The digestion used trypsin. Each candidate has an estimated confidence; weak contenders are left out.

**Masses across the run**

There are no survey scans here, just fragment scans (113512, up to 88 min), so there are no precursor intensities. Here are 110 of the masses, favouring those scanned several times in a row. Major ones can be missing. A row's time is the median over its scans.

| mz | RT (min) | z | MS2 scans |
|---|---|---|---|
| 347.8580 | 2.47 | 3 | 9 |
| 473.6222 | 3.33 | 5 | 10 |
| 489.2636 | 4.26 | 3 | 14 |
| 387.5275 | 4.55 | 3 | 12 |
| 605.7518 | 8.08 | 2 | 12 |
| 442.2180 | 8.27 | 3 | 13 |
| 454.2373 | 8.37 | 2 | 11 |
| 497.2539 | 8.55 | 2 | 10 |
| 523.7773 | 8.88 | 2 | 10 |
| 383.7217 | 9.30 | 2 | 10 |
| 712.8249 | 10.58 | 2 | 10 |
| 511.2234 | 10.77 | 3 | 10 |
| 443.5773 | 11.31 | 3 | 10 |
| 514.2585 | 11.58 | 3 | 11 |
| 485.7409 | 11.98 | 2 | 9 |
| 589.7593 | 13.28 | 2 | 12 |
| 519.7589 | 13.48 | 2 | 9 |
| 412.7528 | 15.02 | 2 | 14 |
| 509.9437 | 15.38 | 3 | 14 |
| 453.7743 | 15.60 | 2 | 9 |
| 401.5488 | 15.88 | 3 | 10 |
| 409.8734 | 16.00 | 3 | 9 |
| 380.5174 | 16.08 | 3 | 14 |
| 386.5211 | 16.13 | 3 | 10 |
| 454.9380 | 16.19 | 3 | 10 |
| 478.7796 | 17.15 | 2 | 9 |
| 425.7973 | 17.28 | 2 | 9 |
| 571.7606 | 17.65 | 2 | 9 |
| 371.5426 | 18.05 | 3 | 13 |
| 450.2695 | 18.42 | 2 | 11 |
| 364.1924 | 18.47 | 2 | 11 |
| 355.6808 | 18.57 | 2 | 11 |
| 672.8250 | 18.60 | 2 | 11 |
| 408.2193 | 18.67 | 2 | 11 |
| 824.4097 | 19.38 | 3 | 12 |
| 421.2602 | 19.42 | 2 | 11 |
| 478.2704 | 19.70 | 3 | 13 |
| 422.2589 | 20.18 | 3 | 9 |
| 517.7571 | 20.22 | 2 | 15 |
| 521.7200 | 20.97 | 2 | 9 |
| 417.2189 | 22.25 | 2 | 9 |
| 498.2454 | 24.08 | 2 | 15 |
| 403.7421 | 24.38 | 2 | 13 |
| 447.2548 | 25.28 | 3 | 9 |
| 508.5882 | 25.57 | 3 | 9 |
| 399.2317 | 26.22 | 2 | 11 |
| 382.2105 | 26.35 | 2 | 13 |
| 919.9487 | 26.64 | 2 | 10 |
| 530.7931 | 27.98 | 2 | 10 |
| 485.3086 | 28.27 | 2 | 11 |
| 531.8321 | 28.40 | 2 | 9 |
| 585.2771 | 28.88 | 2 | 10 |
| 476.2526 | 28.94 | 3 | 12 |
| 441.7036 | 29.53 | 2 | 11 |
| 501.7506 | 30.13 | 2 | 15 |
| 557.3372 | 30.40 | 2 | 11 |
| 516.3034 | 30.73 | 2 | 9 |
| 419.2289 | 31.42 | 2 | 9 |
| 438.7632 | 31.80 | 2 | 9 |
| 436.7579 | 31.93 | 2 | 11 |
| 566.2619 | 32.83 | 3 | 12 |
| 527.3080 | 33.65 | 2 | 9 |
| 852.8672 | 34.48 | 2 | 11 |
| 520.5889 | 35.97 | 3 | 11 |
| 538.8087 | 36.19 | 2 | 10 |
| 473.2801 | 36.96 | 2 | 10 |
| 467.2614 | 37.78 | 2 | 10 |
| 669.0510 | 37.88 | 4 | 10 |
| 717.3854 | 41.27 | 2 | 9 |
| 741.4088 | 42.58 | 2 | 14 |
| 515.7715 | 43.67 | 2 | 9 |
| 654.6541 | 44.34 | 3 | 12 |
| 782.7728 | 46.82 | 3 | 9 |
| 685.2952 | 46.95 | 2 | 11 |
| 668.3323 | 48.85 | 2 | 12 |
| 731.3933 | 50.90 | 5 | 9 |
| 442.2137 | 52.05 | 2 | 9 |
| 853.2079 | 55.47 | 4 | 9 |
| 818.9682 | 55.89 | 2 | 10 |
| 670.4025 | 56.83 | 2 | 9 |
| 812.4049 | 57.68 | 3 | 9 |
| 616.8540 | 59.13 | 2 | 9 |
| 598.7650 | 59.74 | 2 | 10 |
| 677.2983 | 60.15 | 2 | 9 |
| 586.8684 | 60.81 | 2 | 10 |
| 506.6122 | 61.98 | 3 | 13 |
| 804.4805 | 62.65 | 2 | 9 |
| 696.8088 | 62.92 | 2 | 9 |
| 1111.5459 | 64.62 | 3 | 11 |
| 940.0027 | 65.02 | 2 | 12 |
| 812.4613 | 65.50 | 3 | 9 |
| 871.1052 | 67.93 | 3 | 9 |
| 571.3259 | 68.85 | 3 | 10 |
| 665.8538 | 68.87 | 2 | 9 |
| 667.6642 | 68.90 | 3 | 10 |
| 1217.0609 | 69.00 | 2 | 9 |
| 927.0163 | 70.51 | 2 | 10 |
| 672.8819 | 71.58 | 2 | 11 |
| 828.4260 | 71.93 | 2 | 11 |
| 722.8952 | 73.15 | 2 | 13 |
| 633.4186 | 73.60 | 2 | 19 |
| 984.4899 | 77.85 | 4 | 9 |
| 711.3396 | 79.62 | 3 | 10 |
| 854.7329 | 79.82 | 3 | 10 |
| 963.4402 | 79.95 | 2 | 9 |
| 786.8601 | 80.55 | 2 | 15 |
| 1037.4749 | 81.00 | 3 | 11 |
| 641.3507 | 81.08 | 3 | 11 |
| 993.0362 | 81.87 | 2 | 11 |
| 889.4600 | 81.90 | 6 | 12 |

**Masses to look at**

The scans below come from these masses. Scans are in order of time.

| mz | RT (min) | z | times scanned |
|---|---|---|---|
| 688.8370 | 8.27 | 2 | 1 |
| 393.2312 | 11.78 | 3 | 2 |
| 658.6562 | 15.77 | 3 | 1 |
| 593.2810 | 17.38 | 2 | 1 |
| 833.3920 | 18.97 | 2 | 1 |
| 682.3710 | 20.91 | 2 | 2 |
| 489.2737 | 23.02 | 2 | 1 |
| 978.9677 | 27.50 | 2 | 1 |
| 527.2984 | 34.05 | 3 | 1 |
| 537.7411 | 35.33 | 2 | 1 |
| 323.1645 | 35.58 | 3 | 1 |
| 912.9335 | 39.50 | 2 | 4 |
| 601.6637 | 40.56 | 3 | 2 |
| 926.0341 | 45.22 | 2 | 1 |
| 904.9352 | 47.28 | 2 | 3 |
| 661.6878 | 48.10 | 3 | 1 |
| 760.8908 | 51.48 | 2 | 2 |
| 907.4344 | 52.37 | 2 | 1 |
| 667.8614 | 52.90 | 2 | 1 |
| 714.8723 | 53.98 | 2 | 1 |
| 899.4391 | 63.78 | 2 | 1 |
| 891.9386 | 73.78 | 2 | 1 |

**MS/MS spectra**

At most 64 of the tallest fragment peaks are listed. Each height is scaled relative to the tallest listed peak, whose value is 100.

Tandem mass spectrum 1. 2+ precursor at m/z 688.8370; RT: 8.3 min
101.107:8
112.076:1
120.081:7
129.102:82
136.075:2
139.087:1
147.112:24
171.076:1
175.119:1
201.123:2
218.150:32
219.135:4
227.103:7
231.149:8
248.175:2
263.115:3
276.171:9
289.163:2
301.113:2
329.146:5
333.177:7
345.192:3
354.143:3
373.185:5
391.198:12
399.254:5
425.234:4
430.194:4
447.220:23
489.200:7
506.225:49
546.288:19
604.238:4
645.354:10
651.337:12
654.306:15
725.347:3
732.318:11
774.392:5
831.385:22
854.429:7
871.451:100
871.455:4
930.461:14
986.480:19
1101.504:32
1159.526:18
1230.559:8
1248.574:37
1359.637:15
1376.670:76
Match: KFDDPEVVNDAK
Est. probability: 99%
Ions assigned: [(101.107, "a1"), (120.081, "immonium F"), (129.102, "y1-H2O"), (147.112, "y1"), (201.123, "y2-NH3"), (218.150, "y2"), (227.103, "int(PE)"), (248.175, "a2"), (276.171, "b2"), (301.113, "int(NDA)"), (329.146, "int(VND)"), (333.177, "y3"), (373.185, "b3-H2O"), (391.198, "b3"), (430.194, "y4-NH3"), (447.220, "y4"), (489.200, "b4-NH3"), (506.225, "b4"), (546.288, "y5"), (645.354, "y6"), (654.306, "int(PEVVND)"), (732.318, "b6"), (774.392, "y7"), (831.385, "b7"), (854.429, "y8-NH3"), (871.451, "y8"), (930.461, "b8"), (986.480, "y9"), (1101.504, "y10"), (1159.526, "b10"), (1230.559, "b11"), (1248.574, "y11"), (1376.670, "precursor")]

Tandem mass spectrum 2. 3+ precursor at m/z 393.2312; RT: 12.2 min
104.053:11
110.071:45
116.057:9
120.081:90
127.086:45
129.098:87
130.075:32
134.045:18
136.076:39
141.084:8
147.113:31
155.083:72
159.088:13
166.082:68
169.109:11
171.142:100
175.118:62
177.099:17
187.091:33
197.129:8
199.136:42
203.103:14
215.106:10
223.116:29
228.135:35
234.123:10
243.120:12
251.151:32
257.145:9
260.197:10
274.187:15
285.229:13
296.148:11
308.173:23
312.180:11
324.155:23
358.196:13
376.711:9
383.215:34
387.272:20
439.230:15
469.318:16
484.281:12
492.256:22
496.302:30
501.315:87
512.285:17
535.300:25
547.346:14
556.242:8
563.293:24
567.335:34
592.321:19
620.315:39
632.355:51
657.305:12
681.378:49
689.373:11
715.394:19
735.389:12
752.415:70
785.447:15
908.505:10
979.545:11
Match: VVAGVANALAHR
Est. probability: 99%
Ions assigned: [(110.071, "immonium H"), (175.118, "y1"), (228.135, "int(VAG)"), (312.180, "y2"), (376.711, "y7++"), (383.215, "y3"), (496.302, "y4"), (567.335, "y5"), (681.378, "y6"), (735.389, "y7-NH3"), (752.415, "y7"), (908.505, "y9"), (979.545, "y10")]

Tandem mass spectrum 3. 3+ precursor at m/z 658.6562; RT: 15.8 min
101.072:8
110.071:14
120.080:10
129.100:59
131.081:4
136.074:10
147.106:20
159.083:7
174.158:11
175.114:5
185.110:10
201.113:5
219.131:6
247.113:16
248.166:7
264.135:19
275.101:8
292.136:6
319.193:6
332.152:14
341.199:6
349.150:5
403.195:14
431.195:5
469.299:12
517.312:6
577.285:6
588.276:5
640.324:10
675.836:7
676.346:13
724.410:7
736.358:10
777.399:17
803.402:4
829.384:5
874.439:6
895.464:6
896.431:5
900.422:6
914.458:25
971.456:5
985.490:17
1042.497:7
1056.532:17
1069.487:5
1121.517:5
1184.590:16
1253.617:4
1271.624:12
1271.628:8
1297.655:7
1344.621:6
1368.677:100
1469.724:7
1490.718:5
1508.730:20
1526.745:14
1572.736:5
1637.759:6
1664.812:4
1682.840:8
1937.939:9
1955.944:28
Match: QYGVGTPSGAAAHTVEEATK
Est. probability: 99%
Ions assigned: [(101.072, "a1"), (110.071, "immonium H"), (136.074, "immonium Y"), (264.135, "a2"), (275.101, "b2-NH3"), (349.150, "b3"), (431.195, "b4-NH3"), (577.285, "y5"), (588.276, "b6-H2O"), (675.836, "y14-H2O++"), (676.346, "y6"), (777.399, "y7"), (829.384, "b9-H2O"), (900.422, "b10-H2O"), (914.458, "y8"), (971.456, "b11-H2O"), (985.490, "y9"), (1042.497, "b12-H2O"), (1056.532, "y10"), (1184.590, "y12"), (1253.617, "y13-H2O"), (1271.624, "y13"), (1368.677, "y14"), (1469.724, "y15"), (1637.759, "b17-H2O"), (1664.812, "y18-H2O"), (1682.840, "y18")]

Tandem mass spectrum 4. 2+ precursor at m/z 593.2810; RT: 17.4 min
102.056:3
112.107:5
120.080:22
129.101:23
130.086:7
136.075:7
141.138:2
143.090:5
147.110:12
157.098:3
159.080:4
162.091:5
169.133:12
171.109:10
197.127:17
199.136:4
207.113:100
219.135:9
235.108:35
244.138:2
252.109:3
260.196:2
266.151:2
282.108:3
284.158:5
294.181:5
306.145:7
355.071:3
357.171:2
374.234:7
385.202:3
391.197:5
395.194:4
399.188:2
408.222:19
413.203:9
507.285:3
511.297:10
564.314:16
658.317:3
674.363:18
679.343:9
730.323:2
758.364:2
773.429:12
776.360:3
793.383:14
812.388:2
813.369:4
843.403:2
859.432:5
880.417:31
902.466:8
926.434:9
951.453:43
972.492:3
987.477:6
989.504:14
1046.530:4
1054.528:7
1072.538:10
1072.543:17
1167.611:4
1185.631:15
Match: SFASNDGVNFK
Est. probability: 99%
Ions assigned: [(120.080, "immonium F"), (129.101, "y1-H2O"), (130.086, "y1-NH3"), (147.110, "y1"), (157.098, "int(GV)"), (207.113, "a2"), (235.108, "b2"), (294.181, "y2"), (306.145, "b3"), (391.197, "y3-NH3"), (408.222, "y3"), (564.314, "y5"), (679.343, "y6"), (776.360, "y7-NH3"), (793.383, "y7"), (880.417, "y8"), (951.453, "y9")]

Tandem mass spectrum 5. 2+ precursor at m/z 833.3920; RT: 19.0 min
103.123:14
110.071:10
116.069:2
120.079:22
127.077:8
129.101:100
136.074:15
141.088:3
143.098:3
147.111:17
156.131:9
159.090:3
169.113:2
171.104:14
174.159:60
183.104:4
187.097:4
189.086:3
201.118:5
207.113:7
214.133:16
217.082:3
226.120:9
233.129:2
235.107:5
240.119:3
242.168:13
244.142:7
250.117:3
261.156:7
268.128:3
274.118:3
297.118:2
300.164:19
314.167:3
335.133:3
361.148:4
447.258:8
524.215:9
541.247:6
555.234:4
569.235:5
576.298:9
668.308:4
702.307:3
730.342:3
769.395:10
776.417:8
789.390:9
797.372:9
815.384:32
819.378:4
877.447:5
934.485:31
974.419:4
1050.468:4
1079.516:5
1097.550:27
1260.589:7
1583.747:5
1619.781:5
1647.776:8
Match: FSGNYYGTTVESVNK
Est. probability: 99%
Ions assigned: [(120.079, "immonium F"), (129.101, "y1-H2O"), (136.074, "immonium Y"), (147.111, "y1"), (207.113, "a2"), (235.107, "b2"), (261.156, "y2"), (274.118, "b3-H2O"), (335.133, "int(GNY)"), (447.258, "y4"), (569.235, "b5"), (576.298, "y5"), (776.417, "y7"), (877.447, "y8"), (934.485, "y9"), (1097.550, "y10"), (1260.589, "y11")]

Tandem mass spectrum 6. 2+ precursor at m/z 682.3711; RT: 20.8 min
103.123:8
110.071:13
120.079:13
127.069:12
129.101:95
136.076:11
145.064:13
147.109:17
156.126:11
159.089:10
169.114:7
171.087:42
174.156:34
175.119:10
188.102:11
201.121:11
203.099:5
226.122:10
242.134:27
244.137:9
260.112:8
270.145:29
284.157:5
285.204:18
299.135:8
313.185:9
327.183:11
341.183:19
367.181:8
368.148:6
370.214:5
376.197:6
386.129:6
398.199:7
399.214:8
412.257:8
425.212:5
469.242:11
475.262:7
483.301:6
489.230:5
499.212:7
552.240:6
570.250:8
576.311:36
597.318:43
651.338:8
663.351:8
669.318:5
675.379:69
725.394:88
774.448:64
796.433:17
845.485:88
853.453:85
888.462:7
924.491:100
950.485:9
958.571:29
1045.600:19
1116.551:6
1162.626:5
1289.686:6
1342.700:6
Match: GSN[+0.9840]GSLAVVTVNSR isolated at M+2
Est. probability: 80%
Runners-up: GSNGSLAVVTVNSR isolated at M+3 (10%)
A deamidated peptide is hard to tell from a heavier isotope of the unmodified one.
Ions assigned (best match): [(175.119, "y1"), (376.197, "y3"), (386.129, "b5-H2O"), (475.262, "y4"), (499.212, "b6-H2O"), (570.250, "b7-H2O"), (576.311, "y5"), (669.318, "b8-H2O"), (675.379, "y6"), (774.448, "y7"), (845.485, "y8"), (958.571, "y9"), (1045.600, "y10")]

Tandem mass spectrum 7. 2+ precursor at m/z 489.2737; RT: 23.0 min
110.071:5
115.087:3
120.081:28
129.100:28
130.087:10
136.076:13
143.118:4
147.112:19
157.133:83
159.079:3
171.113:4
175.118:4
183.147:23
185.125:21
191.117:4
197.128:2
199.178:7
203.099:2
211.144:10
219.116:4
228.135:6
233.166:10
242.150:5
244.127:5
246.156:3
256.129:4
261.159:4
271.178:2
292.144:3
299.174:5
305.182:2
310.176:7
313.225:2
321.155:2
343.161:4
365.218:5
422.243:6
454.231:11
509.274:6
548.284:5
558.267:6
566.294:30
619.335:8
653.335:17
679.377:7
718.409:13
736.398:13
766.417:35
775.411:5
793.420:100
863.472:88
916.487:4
Match: ALGGLGSGFAK
Est. probability: 99%
Ions assigned: [(120.081, "immonium F"), (130.087, "y1-NH3"), (143.118, "int(LG-CO)"), (147.112, "y1"), (157.133, "a2"), (171.113, "int(LG)"), (228.135, "int(LGG)"), (242.150, "b3"), (271.178, "a4"), (299.174, "b4"), (365.218, "y3"), (422.243, "y4"), (509.274, "y5"), (548.284, "y6-H2O"), (566.294, "y6"), (679.377, "y7"), (736.398, "y8"), (775.411, "y9-H2O"), (793.420, "y9")]

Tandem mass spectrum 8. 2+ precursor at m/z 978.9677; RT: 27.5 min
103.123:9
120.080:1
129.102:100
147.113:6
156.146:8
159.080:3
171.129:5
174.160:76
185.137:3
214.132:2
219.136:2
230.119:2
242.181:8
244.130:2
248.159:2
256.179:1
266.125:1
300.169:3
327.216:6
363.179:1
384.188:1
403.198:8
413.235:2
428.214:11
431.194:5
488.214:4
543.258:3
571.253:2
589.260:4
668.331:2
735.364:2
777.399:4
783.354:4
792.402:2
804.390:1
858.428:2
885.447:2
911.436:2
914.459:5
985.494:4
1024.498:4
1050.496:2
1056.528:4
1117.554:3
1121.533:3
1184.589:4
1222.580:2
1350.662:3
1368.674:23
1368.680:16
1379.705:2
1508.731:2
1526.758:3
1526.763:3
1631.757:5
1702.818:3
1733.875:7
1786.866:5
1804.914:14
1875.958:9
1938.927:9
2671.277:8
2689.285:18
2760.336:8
Relative to scan 3, the neutral mass is about 17.03 Da lighter. Recurring here: scan 3's y7, y8, y9, y10, y12 and y14.
Match: [-17.0265]-QYGVGTPSGAAAHTVEEATK
Est. probability: 99%
Ions assigned: [(129.102, "y1-H2O"), (147.113, "y1"), (248.159, "y2"), (403.198, "a4"), (431.194, "b4"), (488.214, "b5"), (571.253, "b6-H2O"), (589.260, "b6"), (735.364, "y15++"), (777.399, "y7"), (914.459, "y8"), (985.494, "y9"), (1056.528, "y10"), (1184.589, "y12"), (1350.662, "y14-H2O"), (1368.674, "y14"), (1508.731, "y16-H2O")]

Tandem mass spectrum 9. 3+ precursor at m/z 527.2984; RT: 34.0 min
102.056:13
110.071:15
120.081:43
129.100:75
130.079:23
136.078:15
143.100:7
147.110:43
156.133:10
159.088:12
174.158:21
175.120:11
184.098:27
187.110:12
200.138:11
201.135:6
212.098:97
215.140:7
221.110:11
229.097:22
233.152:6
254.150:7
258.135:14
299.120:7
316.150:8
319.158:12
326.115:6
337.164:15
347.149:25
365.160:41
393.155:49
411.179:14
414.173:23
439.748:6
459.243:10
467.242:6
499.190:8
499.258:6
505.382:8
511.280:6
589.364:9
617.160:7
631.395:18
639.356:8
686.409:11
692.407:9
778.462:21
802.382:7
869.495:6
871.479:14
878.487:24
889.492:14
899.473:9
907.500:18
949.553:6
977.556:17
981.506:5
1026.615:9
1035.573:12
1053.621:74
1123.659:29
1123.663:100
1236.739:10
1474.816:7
Match: NNNIPIVRPEWVK isolated at M+1
Est. probability: 65%
Ions assigned: [(102.056, "immonium E"), (147.110, "y1"), (229.097, "b2"), (326.115, "b3-NH3"), (1026.615, "y8"), (1123.663, "y9"), (1236.739, "y10")]

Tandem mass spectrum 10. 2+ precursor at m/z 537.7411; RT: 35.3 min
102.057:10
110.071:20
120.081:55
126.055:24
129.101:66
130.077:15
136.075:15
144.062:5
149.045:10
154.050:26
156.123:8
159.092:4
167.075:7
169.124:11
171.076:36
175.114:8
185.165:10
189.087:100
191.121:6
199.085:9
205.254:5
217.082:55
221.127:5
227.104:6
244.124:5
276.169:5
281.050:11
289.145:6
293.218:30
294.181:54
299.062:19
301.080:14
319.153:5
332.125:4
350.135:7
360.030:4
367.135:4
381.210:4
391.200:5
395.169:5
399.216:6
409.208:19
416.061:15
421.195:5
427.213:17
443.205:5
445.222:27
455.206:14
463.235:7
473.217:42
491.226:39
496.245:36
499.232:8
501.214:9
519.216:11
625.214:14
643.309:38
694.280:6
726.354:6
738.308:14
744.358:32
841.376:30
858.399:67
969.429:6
Match: SENTFSDFK
Est. probability: 99%
Ions assigned: [(102.057, "immonium E"), (120.081, "immonium F"), (129.101, "y1-H2O"), (189.087, "a2"), (217.082, "b2"), (276.169, "y2-H2O"), (294.181, "y2"), (332.125, "int(FSD-H2O)"), (350.135, "int(FSD)"), (391.200, "y3-H2O"), (409.208, "y3"), (421.195, "y7-NH3++"), (496.245, "y4"), (643.309, "y5"), (744.358, "y6"), (841.376, "y7-NH3"), (858.399, "y7"), (969.429, "y8-H2O")]

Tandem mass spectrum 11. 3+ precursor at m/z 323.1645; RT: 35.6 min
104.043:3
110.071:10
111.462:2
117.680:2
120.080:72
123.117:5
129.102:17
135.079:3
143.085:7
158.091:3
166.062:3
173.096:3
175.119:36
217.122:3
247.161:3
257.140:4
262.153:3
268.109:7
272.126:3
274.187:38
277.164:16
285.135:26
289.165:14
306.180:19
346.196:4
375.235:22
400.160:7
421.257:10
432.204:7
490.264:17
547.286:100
Match: FHFDFVR
Est. probability: 95%
Ions assigned: [(110.071, "immonium H"), (120.080, "immonium F"), (158.091, "y1-NH3"), (175.119, "y1"), (257.140, "a2"), (274.187, "y2"), (285.135, "b2"), (400.160, "int(HFD)"), (421.257, "y3"), (432.204, "b3")]

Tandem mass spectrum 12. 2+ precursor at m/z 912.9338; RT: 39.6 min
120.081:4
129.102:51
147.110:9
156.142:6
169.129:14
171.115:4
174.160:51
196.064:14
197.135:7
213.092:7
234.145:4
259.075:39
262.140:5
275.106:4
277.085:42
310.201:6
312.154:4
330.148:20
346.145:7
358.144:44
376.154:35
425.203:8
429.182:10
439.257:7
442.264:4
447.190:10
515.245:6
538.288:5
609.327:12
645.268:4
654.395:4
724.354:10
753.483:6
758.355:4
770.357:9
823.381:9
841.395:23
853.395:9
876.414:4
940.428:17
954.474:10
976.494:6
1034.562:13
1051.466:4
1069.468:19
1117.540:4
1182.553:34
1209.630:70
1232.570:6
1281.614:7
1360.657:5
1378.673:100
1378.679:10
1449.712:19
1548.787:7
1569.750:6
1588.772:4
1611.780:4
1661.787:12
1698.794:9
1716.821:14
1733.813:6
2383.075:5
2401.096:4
Match: EM[+15.9949]VAPVLESEDALYDK
Est. probability: 99%
Ions assigned: [(129.102, "y1-H2O"), (259.075, "b2-H2O"), (262.140, "y2"), (277.085, "b2"), (312.154, "b3-CH4SO"), (358.144, "b3-H2O"), (376.154, "b3"), (425.203, "y3"), (429.182, "b4-H2O"), (439.257, "int(PVLE)"), (447.190, "b4"), (538.288, "y4"), (609.327, "y5"), (724.354, "y6"), (853.395, "y7"), (940.428, "y8"), (1051.466, "y9-H2O"), (1069.468, "y9"), (1182.553, "y10"), (1281.614, "y11"), (1360.657, "y12-H2O"), (1378.673, "y12"), (1449.712, "y13"), (1548.787, "y14")]

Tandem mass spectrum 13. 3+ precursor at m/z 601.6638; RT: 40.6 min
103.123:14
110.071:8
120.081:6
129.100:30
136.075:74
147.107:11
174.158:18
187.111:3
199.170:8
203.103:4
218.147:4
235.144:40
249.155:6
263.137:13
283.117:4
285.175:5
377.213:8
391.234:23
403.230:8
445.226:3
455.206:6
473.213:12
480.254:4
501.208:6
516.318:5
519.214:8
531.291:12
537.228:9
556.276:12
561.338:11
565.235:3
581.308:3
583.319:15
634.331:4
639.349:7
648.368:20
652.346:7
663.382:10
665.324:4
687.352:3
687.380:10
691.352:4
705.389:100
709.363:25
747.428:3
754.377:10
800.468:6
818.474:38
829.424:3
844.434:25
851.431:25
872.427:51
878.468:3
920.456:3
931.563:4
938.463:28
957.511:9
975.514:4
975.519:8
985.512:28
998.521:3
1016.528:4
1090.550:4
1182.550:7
Match: GVVHSTAGYLLGSALTTR
Est. probability: 99%
Ions assigned: [(110.071, "immonium H"), (129.100, "a2"), (136.075, "immonium Y"), (203.103, "int(TT)"), (377.213, "y3"), (480.254, "b5"), (561.338, "y5"), (581.308, "b6"), (634.331, "b7-H2O"), (648.368, "y6"), (652.346, "b7"), (687.380, "y7-H2O"), (691.352, "b8-H2O"), (705.389, "y7"), (709.363, "b8"), (800.468, "y8-H2O"), (818.474, "y8"), (844.434, "a9"), (872.427, "b9"), (931.563, "y9"), (957.511, "a10"), (985.512, "b10")]
Likely also present: YVSPDFTPFK (2+, m/z 600.80): b2 263.137, y3 391.234, y5 639.349, y6 754.377, y7 851.431, y8 938.463

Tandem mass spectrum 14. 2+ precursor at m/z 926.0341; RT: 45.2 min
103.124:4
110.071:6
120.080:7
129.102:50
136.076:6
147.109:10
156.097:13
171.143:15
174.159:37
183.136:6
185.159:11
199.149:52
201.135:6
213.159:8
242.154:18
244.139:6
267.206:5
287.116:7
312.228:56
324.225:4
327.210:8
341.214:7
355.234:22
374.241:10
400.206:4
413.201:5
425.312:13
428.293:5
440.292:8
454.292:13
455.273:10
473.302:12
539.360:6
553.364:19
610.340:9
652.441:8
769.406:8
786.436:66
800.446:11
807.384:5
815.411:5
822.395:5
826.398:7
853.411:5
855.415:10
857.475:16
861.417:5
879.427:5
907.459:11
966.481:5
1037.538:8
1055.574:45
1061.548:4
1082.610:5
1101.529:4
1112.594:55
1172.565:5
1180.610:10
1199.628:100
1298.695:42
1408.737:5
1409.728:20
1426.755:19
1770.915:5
Match: VVLIQVSGPTAPTDVNIK
Est. probability: 99%
Ions assigned: [(129.102, "y1-H2O"), (213.159, "int(VL)"), (312.228, "b3"), (355.234, "int(LIQ)"), (374.241, "y3"), (413.201, "int(PTDV)"), (425.312, "b4"), (652.441, "b6"), (769.406, "y7-NH3"), (786.436, "y7"), (857.475, "y8"), (1055.574, "y10"), (1112.594, "y11"), (1199.628, "y12"), (1298.695, "y13"), (1408.737, "y14-H2O"), (1409.728, "y14-NH3"), (1426.755, "y14")]

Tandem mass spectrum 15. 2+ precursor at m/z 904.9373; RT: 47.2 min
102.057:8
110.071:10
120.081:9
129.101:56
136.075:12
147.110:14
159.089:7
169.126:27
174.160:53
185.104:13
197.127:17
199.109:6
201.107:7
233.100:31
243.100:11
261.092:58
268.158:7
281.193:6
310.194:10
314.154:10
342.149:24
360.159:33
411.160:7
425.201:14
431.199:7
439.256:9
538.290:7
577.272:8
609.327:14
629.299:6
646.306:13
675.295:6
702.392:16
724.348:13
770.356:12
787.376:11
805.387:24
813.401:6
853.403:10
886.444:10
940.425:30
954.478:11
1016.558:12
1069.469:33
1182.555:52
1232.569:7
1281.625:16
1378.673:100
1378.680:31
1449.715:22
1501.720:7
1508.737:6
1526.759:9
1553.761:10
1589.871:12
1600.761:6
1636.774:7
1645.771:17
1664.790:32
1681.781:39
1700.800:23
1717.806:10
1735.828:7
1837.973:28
Against scan 12, this peptide measures about 15.99 Da lighter. Recurring here: that scan's y6, y7, y8, y9, y10, y11, y12 and y13. Moved by the same mass: scan 12's b2 to 261.092, b3 to 360.159, b4 to 431.199.
Match: EMVAPVLESEDALYDK
Est. probability: 99%
Ions assigned: [(102.057, "a1"), (129.101, "y1-H2O"), (136.075, "immonium Y"), (147.110, "y1"), (197.127, "int(PV)"), (261.092, "b2"), (342.149, "b3-H2O"), (360.159, "b3"), (425.201, "y3"), (431.199, "b4"), (439.256, "int(PVLE)"), (538.290, "y4"), (609.327, "y5"), (724.348, "y6"), (853.403, "y7"), (940.425, "y8"), (1069.469, "y9"), (1182.555, "y10"), (1281.625, "y11"), (1378.673, "y12"), (1449.715, "y13")]

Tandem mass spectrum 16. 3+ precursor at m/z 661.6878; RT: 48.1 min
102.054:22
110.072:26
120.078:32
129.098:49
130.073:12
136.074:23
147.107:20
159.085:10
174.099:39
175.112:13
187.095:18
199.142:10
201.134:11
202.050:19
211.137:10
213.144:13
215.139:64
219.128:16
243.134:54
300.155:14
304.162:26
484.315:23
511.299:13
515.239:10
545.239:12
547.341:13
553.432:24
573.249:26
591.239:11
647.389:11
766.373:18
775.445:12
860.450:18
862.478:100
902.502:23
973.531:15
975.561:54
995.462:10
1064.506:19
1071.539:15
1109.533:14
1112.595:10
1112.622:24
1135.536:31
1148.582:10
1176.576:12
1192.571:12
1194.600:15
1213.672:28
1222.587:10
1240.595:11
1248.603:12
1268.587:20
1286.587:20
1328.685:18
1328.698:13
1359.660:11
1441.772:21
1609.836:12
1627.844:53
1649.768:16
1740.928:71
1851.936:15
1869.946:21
Match: IELGEIDTHISQYPLVR
Est. probability: 99%
Ions assigned: [(102.054, "immonium E"), (110.072, "immonium H"), (136.074, "immonium Y"), (215.139, "a2"), (243.134, "b2"), (300.155, "int(ELG)"), (647.389, "y5"), (775.445, "y6"), (862.478, "y7"), (975.561, "y8"), (1112.622, "y9"), (1213.672, "y10"), (1328.698, "y11"), (1441.772, "y12"), (1609.836, "y14-H2O"), (1627.844, "y14"), (1740.928, "y15")]

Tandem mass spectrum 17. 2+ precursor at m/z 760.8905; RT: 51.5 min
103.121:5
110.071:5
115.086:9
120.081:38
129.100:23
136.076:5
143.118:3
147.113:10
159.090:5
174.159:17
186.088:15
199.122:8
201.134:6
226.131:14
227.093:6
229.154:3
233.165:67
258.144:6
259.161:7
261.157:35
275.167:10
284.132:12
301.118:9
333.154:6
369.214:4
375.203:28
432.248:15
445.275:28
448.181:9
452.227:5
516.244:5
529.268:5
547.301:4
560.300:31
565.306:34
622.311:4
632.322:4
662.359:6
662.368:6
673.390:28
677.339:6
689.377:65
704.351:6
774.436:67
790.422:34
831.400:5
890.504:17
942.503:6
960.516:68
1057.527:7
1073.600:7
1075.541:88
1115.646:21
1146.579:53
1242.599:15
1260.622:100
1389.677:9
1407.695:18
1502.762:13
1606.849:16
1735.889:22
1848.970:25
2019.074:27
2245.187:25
Match: IFNADWTIDGLQK
Est. probability: 99%
Ions assigned: [(120.081, "immonium F"), (147.113, "y1"), (159.090, "immonium W"), (186.088, "int(NA)"), (233.165, "a2"), (258.144, "y2-NH3"), (261.157, "b2"), (275.167, "y2"), (333.154, "int(FNA)"), (375.203, "b3"), (445.275, "y4"), (448.181, "int(FNAD)"), (516.244, "int(DWTI)"), (529.268, "y9-H2O++"), (560.300, "y5"), (673.390, "y6"), (704.351, "y12++"), (774.436, "y7"), (942.503, "y8-H2O"), (960.516, "y8"), (1057.527, "y9-H2O"), (1075.541, "y9"), (1146.579, "y10"), (1242.599, "y11-H2O"), (1260.622, "y11"), (1389.677, "y12-H2O"), (1407.695, "y12")]

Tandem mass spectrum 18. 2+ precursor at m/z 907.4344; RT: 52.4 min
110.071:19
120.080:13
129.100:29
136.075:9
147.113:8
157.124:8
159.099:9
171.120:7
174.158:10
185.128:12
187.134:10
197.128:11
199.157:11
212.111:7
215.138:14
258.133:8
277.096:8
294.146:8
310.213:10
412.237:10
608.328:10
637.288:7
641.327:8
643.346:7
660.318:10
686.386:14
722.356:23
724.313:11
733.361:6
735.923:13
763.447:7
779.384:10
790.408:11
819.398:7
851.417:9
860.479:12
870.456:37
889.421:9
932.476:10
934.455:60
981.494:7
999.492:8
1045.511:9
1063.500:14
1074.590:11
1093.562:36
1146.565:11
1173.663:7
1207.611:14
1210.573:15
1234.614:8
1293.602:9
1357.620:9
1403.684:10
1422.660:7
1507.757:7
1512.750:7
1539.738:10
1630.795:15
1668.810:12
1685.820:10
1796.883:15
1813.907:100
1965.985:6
Match: LTLEM[+15.9949]FEPISDDIM[+15.9949]K
Est. probability: 99%
Ions assigned: [(120.080, "immonium F"), (147.113, "y1"), (197.128, "b2-H2O"), (215.138, "b2"), (294.146, "y2"), (310.213, "b3-H2O"), (637.288, "y5"), (660.318, "y6-CH4SO"), (724.313, "y6"), (733.361, "b6-H2O"), (819.398, "y7-H2O"), (870.456, "y8-CH4SO"), (934.455, "y8"), (1063.500, "y9"), (1146.565, "y10-CH4SO"), (1210.573, "y10"), (1293.602, "y11-CH4SO"), (1357.620, "y11")]

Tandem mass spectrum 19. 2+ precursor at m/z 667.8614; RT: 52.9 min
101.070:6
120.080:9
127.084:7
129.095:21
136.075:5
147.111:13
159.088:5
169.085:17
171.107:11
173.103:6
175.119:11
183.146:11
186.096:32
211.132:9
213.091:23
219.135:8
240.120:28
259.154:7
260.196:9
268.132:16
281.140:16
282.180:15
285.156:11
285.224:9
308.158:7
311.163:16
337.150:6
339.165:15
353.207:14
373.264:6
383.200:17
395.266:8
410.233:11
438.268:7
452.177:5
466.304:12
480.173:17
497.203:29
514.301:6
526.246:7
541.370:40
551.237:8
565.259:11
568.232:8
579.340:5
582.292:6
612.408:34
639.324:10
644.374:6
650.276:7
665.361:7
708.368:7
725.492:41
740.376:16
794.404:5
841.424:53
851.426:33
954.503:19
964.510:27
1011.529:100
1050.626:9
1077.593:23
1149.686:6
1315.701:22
Match: QQLLDATEIFR isolated at M+1
Est. probability: 70%
Ions assigned: [(101.070, "a1"), (120.080, "immonium F"), (175.119, "y1"), (665.361, "y5"), (851.426, "y7"), (964.510, "y8"), (1077.593, "y9")]

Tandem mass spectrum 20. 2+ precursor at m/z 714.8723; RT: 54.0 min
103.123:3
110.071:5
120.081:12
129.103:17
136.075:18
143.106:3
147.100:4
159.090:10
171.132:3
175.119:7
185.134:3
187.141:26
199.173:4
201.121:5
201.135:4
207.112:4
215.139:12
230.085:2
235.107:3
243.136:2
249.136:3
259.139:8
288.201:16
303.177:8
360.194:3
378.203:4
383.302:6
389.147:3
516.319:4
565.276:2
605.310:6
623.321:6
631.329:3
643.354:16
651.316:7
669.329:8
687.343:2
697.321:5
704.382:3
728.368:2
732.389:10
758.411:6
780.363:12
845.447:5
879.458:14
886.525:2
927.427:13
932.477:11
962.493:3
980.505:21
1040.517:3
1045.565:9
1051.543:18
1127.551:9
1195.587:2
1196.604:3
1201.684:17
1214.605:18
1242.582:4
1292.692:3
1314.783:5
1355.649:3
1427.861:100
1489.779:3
Match: TLYATFTDLDIR
Est. probability: 99%
Ions assigned: [(120.081, "immonium F"), (136.075, "immonium Y"), (175.119, "y1"), (215.139, "b2"), (288.201, "y2"), (360.194, "b3-H2O"), (378.203, "b3"), (516.319, "y4"), (732.389, "y6"), (879.458, "y7"), (962.493, "y8-H2O"), (980.505, "y8"), (1051.543, "y9"), (1196.604, "y10-H2O"), (1214.605, "y10")]

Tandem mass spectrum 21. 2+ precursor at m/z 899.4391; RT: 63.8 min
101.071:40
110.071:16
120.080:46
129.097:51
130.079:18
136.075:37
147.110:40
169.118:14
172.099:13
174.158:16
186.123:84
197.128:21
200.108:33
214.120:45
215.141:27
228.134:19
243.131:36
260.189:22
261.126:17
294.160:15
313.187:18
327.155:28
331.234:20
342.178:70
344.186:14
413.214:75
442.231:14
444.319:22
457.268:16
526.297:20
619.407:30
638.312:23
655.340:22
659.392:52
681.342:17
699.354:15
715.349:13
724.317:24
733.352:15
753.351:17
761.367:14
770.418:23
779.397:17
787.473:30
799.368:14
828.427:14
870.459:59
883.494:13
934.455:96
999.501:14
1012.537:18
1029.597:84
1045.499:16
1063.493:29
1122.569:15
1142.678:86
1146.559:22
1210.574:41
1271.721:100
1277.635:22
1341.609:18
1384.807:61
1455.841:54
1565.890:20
Relative to scan 18, this peptide measures about 15.99 Da lighter. Recurring here: scan 18's b2, y1, y6, y8, y9 and y10. Moved by the same mass: that scan's y11 to 1341.609.
Match: LTLEMFEPISDDIM[+15.9949]K
Est. probability: 99%
Ions assigned: [(120.080, "immonium F"), (147.110, "y1"), (197.128, "b2-H2O"), (215.141, "b2"), (457.268, "b4"), (724.317, "y6"), (870.459, "y8-CH4SO"), (934.455, "y8"), (999.501, "y9-CH4SO"), (1045.499, "y9-H2O"), (1063.493, "y9"), (1210.574, "y10"), (1341.609, "y11")]
Likely also present: NVQALEIELQSQLALK (2+, m/z 899.01): b2 214.120, y3 331.234, b3 342.178, b4 413.214, y4 444.319, b5 526.297, b6 655.340, y7 787.473, y9 1029.597, y10 1142.678, y11 1271.721, y12 1384.807, y13 1455.841

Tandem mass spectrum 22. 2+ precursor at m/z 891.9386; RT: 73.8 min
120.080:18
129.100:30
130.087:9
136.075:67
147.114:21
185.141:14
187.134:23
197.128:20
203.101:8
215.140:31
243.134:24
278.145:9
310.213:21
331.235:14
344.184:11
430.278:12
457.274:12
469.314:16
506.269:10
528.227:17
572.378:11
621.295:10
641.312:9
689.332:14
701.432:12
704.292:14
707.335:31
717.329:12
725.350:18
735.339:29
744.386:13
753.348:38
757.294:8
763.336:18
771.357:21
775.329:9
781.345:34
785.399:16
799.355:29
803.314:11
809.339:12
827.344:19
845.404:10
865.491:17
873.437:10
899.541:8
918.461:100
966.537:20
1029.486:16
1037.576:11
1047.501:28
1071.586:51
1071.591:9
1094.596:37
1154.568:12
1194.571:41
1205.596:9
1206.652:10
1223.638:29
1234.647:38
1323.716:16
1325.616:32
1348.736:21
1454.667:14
Match: LTLEMFEPISDDIMK isolated at M+1
Est. probability: 99%
Ions assigned: [(120.080, "immonium F"), (130.087, "y1-NH3"), (147.114, "y1"), (197.128, "b2-H2O"), (215.140, "b2"), (310.213, "b3-H2O"), (344.184, "int(TLE)"), (457.274, "b4"), (506.269, "y4"), (621.295, "y5"), (641.312, "int(PISDDI)"), (918.461, "y8"), (1029.486, "y9-H2O"), (1047.501, "y9"), (1194.571, "y10"), (1325.616, "y11"), (1454.667, "y12")]

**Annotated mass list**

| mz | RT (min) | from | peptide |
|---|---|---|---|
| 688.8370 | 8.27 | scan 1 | KFDDPEVVNDAK |
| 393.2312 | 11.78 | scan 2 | VVAGVANALAHR |
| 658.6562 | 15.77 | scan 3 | QYGVGTPSGAAAHTVEEATK |
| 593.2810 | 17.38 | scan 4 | SFASNDGVNFK |
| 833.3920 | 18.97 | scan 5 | FSGNYYGTTVESVNK |
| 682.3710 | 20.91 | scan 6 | GSN[+0.9840]GSLAVVTVNSR isolated at M+2 (uncertain) |
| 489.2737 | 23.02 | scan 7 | ALGGLGSGFAK |
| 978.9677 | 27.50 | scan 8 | [-17.0265]-QYGVGTPSGAAAHTVEEATK |
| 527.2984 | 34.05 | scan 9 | NNNIPIVRPEWVK isolated at M+1 (uncertain) |
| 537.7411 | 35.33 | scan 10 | SENTFSDFK |
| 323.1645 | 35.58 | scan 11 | FHFDFVR |
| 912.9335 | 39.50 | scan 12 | EM[+15.9949]VAPVLESEDALYDK |
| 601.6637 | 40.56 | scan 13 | GVVHSTAGYLLGSALTTR |
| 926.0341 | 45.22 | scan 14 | VVLIQVSGPTAPTDVNIK |
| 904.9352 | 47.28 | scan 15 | EMVAPVLESEDALYDK |
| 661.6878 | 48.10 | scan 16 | IELGEIDTHISQYPLVR |
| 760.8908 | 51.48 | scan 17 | IFNADWTIDGLQK |
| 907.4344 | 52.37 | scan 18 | LTLEM[+15.9949]FEPISDDIM[+15.9949]K |
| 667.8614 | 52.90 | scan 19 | QQLLDATEIFR isolated at M+1 (uncertain) |
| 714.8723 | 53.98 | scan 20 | TLYATFTDLDIR |
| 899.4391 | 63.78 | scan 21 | LTLEMFEPISDDIM[+15.9949]K |
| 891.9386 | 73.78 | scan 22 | LTLEMFEPISDDIMK isolated at M+1 |